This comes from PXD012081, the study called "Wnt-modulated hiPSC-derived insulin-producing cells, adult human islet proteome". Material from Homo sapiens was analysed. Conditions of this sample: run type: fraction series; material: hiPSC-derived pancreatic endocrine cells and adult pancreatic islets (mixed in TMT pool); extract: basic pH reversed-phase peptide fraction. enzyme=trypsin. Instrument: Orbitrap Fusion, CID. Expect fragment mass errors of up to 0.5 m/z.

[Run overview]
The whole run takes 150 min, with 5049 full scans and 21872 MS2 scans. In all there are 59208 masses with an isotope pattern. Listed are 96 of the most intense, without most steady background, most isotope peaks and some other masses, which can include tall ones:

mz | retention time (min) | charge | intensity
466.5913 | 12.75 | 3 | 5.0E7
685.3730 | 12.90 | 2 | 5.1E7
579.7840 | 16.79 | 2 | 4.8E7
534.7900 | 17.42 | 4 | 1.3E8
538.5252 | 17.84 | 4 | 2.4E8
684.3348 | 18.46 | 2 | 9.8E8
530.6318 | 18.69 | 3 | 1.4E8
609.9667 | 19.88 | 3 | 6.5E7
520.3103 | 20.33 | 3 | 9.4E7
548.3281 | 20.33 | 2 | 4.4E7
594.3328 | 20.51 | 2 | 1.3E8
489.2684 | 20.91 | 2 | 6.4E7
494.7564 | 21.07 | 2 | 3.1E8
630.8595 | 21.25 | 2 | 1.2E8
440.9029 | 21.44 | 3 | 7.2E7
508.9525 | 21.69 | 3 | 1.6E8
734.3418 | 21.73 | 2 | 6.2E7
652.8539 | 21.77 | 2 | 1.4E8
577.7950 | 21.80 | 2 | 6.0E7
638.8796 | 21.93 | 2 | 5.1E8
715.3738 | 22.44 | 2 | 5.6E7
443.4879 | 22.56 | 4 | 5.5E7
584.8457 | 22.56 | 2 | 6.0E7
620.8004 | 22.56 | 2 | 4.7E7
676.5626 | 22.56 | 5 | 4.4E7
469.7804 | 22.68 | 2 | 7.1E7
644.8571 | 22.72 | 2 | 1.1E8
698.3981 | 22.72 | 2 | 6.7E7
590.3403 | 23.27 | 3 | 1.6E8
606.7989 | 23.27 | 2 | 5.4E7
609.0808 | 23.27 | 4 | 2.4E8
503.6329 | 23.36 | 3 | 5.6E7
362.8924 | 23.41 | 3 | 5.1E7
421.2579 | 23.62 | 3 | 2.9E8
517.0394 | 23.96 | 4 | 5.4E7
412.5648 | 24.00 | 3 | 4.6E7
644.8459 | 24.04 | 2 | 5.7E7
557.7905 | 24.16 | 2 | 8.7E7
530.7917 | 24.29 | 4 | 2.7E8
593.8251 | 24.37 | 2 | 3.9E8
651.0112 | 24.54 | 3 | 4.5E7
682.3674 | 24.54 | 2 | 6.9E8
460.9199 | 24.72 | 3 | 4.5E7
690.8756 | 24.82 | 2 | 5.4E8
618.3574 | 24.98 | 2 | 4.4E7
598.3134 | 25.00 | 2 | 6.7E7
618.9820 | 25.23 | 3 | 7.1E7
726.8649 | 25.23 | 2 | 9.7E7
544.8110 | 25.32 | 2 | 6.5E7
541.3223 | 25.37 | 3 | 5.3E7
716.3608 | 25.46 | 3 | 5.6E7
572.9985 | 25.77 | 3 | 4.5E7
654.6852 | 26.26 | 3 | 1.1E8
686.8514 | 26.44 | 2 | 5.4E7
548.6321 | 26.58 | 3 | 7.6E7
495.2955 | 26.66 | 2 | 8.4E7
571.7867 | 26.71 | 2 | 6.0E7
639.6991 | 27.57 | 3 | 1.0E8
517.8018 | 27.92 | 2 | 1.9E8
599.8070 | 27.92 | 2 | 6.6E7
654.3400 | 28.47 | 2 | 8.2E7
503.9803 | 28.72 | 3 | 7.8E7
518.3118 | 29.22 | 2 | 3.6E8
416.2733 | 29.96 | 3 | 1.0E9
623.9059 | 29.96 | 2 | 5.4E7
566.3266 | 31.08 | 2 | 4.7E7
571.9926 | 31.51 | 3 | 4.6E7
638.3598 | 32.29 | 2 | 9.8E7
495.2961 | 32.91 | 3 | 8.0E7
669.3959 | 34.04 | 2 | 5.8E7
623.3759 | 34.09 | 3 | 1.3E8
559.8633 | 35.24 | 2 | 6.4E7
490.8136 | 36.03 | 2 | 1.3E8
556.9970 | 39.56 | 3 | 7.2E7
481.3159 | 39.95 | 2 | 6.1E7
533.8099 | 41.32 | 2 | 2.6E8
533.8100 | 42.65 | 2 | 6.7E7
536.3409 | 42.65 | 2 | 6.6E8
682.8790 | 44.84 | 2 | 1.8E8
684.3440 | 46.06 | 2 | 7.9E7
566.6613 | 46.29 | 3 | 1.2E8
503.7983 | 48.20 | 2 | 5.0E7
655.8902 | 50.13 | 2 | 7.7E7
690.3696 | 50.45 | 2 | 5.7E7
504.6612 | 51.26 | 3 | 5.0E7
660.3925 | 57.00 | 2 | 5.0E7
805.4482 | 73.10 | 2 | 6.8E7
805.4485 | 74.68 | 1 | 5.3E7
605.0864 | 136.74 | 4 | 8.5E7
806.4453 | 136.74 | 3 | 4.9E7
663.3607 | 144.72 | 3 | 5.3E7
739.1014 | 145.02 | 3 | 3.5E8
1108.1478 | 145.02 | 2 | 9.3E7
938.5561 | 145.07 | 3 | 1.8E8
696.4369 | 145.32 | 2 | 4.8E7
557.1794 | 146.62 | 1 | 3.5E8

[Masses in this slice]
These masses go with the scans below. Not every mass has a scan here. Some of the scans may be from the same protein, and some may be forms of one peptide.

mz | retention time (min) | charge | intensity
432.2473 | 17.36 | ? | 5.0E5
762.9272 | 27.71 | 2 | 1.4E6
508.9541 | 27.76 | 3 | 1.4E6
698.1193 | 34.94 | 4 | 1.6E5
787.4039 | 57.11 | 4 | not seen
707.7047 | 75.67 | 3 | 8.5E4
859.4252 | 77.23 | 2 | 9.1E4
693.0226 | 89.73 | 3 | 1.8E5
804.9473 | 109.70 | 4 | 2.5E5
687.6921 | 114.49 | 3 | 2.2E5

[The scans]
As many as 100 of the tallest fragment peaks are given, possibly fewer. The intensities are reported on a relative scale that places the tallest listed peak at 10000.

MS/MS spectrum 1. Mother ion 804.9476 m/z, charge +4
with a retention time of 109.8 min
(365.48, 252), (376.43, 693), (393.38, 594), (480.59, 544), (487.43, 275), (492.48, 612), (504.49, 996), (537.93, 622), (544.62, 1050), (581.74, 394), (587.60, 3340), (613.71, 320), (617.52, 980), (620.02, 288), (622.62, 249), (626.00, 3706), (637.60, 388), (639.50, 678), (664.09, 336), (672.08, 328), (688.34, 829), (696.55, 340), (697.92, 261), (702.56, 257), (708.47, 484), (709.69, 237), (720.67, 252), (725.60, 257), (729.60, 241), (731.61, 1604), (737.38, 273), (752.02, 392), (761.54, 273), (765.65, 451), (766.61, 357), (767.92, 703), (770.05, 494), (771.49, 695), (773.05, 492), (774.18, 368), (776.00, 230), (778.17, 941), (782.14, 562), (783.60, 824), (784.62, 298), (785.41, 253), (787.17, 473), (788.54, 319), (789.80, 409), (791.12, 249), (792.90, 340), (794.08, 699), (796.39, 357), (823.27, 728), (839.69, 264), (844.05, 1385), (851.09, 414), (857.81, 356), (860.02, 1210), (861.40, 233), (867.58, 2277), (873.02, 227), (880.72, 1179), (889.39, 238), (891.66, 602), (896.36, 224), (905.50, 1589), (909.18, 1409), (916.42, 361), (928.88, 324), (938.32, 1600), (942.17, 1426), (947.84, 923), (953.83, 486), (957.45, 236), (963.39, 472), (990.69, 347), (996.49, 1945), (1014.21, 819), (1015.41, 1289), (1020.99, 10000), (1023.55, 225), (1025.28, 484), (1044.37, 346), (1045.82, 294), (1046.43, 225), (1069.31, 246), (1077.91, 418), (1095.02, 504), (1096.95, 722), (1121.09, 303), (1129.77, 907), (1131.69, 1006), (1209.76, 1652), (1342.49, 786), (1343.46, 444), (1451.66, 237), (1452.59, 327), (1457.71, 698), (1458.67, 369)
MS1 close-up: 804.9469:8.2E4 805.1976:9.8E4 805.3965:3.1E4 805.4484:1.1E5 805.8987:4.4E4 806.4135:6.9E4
Leading candidate: (tmt)-YVFC(cam)PETTDDEK(tmt)K(tmt)DLAIQK(tmt) (prob. 99%)
Source protein: Rab5 GDP/GTP exchange factor (RABGEF1, Q9UJ41)
Assignments: 376.43: y1+, 393.38: b1+, 492.48: b2+, 504.49: y2+, 587.60: y9+++, 617.52: y3+, 626.00: y10+++, 639.50: b3+, 688.34: y4+, 731.61: y13+++, 783.60: y5-H2O+, 844.05: b15+++, 867.58: b16+++, 880.72: y9++, 905.50: b17+++, 938.32: y10++, 1209.76: y15++ or b8-H2O+, 1457.71: b10+, 1458.67: b10+ isotope

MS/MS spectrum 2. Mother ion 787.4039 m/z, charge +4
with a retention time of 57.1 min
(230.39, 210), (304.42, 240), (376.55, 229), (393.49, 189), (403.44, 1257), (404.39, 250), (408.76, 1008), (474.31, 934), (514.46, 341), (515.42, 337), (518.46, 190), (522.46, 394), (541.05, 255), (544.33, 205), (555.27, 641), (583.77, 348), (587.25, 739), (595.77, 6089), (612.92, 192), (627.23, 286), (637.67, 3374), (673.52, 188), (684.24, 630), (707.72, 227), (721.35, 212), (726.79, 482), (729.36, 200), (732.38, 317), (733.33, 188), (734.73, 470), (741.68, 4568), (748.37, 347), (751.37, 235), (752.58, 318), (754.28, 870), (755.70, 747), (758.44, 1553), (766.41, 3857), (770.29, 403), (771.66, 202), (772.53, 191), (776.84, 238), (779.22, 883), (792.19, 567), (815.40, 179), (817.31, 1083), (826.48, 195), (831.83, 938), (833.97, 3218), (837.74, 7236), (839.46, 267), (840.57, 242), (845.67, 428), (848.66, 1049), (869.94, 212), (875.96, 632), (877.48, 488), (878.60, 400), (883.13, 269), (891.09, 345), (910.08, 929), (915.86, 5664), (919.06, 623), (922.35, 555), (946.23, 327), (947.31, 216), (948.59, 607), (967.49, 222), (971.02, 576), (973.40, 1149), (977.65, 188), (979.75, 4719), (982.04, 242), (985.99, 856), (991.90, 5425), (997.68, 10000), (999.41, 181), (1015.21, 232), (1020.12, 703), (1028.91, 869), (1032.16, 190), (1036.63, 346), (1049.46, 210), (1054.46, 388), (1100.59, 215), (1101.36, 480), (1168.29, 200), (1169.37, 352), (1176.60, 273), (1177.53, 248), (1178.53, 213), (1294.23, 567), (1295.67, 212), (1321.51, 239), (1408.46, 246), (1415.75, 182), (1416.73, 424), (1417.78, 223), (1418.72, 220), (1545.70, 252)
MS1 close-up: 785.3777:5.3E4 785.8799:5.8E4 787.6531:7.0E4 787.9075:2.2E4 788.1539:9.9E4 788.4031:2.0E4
Leading candidate: (tmt)-YEDNK(tmt)GSNDTIFDNEAK(tmt)DVER (prob. 99%)
Source protein: Cytoplasmic phosphatidylinositol transfer protein 1 (PITPNC1, Q9UKF7)
Assignments: 403.44: y3+, 404.39: y3+ isotope, 595.77: y8++, 741.68: b9++, 751.37: b4+, 831.83: y18-H2O+++ or y18-NH3+++, 837.74: y18+++, 848.66: b11++, 891.09: y13++, 915.86: b18+++, 979.75: b13++, 985.99: b20-NH3+++ or b20-H2O+++, 991.90: y15++ or b20+++, 1020.12: y16++, 1036.63: b14++

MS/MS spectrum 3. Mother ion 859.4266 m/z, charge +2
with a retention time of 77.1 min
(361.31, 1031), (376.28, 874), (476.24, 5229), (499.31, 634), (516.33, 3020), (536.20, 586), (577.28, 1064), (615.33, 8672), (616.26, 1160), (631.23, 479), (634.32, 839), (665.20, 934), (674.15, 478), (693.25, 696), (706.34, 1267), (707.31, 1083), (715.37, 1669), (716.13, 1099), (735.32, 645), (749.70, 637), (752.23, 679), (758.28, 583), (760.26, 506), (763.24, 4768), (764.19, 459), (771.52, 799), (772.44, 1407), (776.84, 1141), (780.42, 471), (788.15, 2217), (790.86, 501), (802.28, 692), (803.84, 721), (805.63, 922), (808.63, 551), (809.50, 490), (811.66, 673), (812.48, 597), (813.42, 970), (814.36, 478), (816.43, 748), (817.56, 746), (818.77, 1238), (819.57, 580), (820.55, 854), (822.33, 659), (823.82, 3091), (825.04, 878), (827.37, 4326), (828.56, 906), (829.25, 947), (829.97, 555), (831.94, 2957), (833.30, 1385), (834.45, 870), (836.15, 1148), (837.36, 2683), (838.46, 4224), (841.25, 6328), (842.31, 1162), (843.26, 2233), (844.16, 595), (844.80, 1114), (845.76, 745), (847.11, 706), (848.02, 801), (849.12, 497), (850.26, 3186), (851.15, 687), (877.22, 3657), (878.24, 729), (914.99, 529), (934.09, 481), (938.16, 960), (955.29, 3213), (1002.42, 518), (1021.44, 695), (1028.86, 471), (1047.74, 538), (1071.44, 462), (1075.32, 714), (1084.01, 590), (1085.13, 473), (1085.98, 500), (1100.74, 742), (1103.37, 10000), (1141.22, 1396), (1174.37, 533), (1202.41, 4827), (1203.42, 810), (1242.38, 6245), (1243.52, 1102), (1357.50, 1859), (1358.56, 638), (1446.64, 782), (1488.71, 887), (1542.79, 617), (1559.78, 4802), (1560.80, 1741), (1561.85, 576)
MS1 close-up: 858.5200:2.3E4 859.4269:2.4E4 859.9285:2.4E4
Leading candidate: (tmt)-MDTGENPEVPFPR (prob. 99%)
Source protein: V-type proton ATPase 116 kDa subunit a 1 (ATP6V0A1, Q93050)
Assignments: 361.31: b1+, 476.24: b2+, 516.33: y4+, 577.28: b3+, 615.33: y5+, 634.32: b4+, 735.32: a5+, 763.24: b5+, 764.19: b5+ isotope, 841.25: y7+, 842.31: y7+ isotope, 850.26: prec-H2O++, 877.22: b6+, 878.24: b6+ isotope, 955.29: y8+, 1075.32: a8+, 1103.37: b8+, 1141.22: y10+, 1202.41: b9+, 1203.42: b9+ isotope, 1242.38: y11+, 1243.52: y11+ isotope, 1357.50: y12+, 1358.56: y12+ isotope, 1446.64: b11+

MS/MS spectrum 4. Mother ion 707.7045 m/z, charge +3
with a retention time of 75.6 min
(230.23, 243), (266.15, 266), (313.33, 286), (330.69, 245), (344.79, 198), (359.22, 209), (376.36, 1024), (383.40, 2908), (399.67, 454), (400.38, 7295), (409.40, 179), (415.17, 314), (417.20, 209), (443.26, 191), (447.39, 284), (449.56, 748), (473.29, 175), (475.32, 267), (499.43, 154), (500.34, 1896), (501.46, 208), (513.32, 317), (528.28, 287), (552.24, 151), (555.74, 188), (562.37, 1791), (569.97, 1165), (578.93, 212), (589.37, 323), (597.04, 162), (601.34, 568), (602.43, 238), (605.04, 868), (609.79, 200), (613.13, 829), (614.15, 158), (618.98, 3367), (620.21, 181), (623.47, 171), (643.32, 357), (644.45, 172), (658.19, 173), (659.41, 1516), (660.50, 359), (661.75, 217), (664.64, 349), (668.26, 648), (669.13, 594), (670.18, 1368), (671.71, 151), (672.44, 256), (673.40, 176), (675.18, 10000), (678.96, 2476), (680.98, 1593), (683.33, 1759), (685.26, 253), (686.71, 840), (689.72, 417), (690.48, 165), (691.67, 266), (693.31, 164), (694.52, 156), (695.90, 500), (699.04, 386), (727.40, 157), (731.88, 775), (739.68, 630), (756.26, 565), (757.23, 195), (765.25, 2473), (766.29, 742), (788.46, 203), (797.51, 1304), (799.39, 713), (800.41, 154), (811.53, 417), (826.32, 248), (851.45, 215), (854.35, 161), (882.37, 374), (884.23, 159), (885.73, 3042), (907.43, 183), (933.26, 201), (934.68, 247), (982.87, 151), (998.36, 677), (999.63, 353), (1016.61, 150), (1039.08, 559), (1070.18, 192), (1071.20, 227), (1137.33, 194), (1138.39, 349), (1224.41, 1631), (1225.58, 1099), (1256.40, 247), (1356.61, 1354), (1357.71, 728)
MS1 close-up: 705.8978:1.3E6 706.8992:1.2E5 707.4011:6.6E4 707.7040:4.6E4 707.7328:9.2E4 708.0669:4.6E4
Leading candidate: (ac)-SNNGLDIQDK(tmt)PPAPPMR (prob. 99%)
Source protein: Serine/threonine-protein kinase PAK 1 (PAK1, Q13153)
Assignments: 383.40: y7++, 415.17: b4+, 500.34: y4+ or b9++, 528.28: b5+, 569.97: y13+++, 618.98: y9++, 643.32: b6+, 644.45: b6+ isotope, 668.26: y6+, 670.18: b10-H2O++ or b10-NH3++, 678.96: b10++, 683.33: y10++, 756.26: b7+, 757.23: b7+ isotope, 765.25: y7+, 766.29: y7+ isotope, 797.51: y12++, 811.53: b13++, 882.37: y14++, 1356.61: b10+, 1357.71: b10+ isotope

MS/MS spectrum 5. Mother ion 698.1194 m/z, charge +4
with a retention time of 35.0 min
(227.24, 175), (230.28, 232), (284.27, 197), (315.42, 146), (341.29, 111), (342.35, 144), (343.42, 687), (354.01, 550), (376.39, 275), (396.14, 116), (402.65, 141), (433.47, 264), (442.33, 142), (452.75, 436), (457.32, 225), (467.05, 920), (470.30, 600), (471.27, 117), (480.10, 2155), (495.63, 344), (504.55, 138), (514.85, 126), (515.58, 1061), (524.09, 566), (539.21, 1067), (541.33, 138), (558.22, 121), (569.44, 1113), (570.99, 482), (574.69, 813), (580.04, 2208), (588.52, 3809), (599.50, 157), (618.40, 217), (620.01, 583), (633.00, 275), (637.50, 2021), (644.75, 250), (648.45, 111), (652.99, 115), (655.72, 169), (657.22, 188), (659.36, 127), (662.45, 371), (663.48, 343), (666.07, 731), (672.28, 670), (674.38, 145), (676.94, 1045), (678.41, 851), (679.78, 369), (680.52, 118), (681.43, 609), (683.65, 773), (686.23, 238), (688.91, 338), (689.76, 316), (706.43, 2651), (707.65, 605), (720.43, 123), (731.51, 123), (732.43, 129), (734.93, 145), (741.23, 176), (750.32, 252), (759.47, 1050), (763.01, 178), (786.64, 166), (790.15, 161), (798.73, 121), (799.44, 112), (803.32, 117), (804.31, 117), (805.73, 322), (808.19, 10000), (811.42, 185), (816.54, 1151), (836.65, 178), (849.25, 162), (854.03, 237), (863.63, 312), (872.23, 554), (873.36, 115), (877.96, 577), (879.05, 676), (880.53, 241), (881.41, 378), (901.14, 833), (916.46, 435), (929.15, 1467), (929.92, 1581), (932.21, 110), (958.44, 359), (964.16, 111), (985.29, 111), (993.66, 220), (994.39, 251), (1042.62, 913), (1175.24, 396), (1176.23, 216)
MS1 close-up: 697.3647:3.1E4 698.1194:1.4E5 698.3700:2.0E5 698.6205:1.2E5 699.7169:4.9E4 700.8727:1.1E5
Leading candidate: (tmt)-LPEHPEGGEPEDDEAPAK(tmt)GK(tmt) (prob. 99%)
Source protein: Cell growth-regulating nucleolar protein (LYAR, Q9NX58)
Assignments: 343.42: b1+, 376.39: y1+, 433.47: y2+, 467.05: b6++, 480.10: y5++, 515.58: y6++, 539.21: y11+++, 569.44: b3+, 580.04: y7++, 588.52: b9++, 678.41: a4+, 706.43: b4+, 808.19: y11++, 816.54: b13++, 901.14: y13++, 916.46: b15++, 929.92: y14++, 1042.62: y16++

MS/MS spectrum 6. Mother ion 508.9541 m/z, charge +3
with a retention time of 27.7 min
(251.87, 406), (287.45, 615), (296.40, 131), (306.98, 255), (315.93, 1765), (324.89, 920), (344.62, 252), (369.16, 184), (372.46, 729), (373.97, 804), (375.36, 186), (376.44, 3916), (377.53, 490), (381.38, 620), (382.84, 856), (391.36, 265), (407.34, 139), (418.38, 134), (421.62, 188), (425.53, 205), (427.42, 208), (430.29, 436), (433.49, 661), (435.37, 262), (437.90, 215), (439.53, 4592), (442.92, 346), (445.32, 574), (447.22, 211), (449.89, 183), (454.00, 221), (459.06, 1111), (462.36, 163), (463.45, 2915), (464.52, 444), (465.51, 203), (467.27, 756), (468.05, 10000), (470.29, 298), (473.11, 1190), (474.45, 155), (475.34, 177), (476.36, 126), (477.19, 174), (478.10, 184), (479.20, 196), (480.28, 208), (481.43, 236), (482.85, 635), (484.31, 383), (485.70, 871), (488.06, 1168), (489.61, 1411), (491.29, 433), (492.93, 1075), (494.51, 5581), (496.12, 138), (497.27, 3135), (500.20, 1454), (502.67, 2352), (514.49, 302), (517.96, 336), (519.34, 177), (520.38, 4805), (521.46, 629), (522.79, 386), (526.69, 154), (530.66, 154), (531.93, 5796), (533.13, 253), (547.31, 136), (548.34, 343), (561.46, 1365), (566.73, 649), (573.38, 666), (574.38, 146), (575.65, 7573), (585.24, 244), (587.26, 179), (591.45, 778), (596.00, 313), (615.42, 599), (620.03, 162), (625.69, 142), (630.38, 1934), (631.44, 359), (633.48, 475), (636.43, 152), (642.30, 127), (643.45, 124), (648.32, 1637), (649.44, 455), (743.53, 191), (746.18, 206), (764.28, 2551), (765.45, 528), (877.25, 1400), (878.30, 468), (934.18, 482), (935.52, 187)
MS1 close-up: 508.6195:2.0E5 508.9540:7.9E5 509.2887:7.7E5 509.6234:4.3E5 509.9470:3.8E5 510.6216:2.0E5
Leading candidate: (tmt)-NTSTMIGAGSK(tmt) (prob. 99%)
Source protein: Serine/threonine-protein kinase PAK 1 (PAK1, Q13153)
Assignments: 324.89: y5++, 376.44: y1+, 377.53: y1+ isotope, 381.38: y6++, 382.84: b5++, 439.53: b6++, 463.45: y2+, 464.52: y2+ isotope, 468.05: b7++, 494.51: b8-H2O++, 497.27: y8++, 520.38: y3+, 521.46: y3+ isotope, 531.93: b9++, 575.65: b10++, 648.32: y5+, 649.44: y5+ isotope, 764.28: b5+, 765.45: b5+ isotope, 877.25: b6+, 878.30: b6+ isotope

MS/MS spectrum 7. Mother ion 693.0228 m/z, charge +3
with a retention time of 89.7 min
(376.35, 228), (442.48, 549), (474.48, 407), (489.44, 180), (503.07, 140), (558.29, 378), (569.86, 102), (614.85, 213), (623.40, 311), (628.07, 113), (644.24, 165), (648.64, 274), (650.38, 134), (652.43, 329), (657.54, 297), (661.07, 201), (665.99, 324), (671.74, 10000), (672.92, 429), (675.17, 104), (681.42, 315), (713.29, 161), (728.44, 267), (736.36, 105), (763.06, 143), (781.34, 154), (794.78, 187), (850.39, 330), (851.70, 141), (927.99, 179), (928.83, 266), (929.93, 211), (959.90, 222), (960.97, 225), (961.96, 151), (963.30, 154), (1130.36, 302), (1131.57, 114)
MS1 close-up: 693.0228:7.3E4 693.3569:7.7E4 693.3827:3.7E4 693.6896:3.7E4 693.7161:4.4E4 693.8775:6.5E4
Leading candidate: (tmt)-GM(ox)LREDSMMEYLK(tmt) (prob. 65%); (tmt)-GMLREDSMM(ox)EYLK(tmt) (prob. 15%); (tmt)-GMLREDSM(ox)MEYLK(tmt) (prob. 5%)
Same sequence; the site is what is uncertain.
Source protein: Radixin (RDX, P35241)
Assignments (best match): 376.35: y1+, 474.48: b6++, 623.40: y8++, 652.43: y3+

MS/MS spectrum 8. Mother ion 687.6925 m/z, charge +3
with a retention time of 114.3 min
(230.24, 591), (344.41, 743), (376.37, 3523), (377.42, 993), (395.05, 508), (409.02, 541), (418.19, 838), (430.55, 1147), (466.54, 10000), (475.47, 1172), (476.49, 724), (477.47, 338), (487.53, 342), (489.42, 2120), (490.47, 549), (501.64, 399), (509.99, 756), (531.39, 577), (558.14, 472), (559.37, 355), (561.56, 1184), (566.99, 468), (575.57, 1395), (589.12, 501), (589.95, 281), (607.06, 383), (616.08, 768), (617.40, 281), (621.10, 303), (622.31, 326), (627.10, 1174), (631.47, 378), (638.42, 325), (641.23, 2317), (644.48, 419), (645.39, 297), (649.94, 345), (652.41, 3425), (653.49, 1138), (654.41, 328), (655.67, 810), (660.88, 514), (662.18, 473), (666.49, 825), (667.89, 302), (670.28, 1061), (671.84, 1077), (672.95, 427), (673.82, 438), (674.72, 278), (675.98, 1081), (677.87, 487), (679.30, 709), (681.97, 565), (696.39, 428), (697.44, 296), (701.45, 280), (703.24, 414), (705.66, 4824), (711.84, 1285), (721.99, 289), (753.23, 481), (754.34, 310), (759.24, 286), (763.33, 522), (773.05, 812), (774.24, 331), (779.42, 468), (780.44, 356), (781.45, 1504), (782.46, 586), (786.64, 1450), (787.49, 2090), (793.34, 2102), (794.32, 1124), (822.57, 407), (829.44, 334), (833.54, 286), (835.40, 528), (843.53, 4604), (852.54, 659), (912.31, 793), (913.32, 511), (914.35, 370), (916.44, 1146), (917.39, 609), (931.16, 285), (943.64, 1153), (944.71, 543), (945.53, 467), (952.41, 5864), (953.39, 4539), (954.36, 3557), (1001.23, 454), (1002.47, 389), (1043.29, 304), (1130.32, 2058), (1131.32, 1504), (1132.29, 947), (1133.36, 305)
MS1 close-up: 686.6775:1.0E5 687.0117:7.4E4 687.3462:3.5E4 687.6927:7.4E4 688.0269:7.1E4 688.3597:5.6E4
Leading candidate: (tmt)-GMLREDSMMEYLK(tmt) (prob. 99%)
Source protein: Radixin (RDX, P35241)
Assignments: 376.37: y1+, 377.42: y1+ isotope, 418.19: b2+, 466.54: b6++, 489.42: y2+, 490.47: y2+ isotope, 531.39: b3+, 575.57: b8++, 641.23: b9++, 652.41: y3+, 653.49: y3+ isotope, 670.28: b4-NH3+, 705.66: b10++, 781.45: y4+, 782.46: y4+ isotope, 843.53: b12++

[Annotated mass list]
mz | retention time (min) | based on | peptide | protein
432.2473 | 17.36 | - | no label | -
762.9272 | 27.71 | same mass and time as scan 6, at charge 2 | (tmt)-NTSTMIGAGSK(tmt) | PAK1
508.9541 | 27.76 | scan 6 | (tmt)-NTSTMIGAGSK(tmt) | PAK1
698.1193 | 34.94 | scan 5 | (tmt)-LPEHPEGGEPEDDEAPAK(tmt)GK(tmt) | LYAR
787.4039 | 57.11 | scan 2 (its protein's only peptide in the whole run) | (tmt)-YEDNK(tmt)GSNDTIFDNEAK(tmt)DVER | PITPNC1 (rests on one peptide)
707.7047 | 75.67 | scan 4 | (ac)-SNNGLDIQDK(tmt)PPAPPMR | PAK1
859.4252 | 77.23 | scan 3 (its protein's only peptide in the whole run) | (tmt)-MDTGENPEVPFPR | ATP6V0A1 (rests on one peptide)
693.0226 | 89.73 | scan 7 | (tmt)-GM(ox)LREDSMMEYLK(tmt) (site uncertain) | RDX
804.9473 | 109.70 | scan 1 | (tmt)-YVFC(cam)PETTDDEK(tmt)K(tmt)DLAIQK(tmt) | RABGEF1
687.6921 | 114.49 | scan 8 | (tmt)-GMLREDSMMEYLK(tmt) | RDX

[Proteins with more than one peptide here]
- Scans 4 and 6: 2 peptides of Serine/threonine-protein kinase PAK 1 (PAK1, Q13153). These scans cover residues 2-29 of its 545 residues.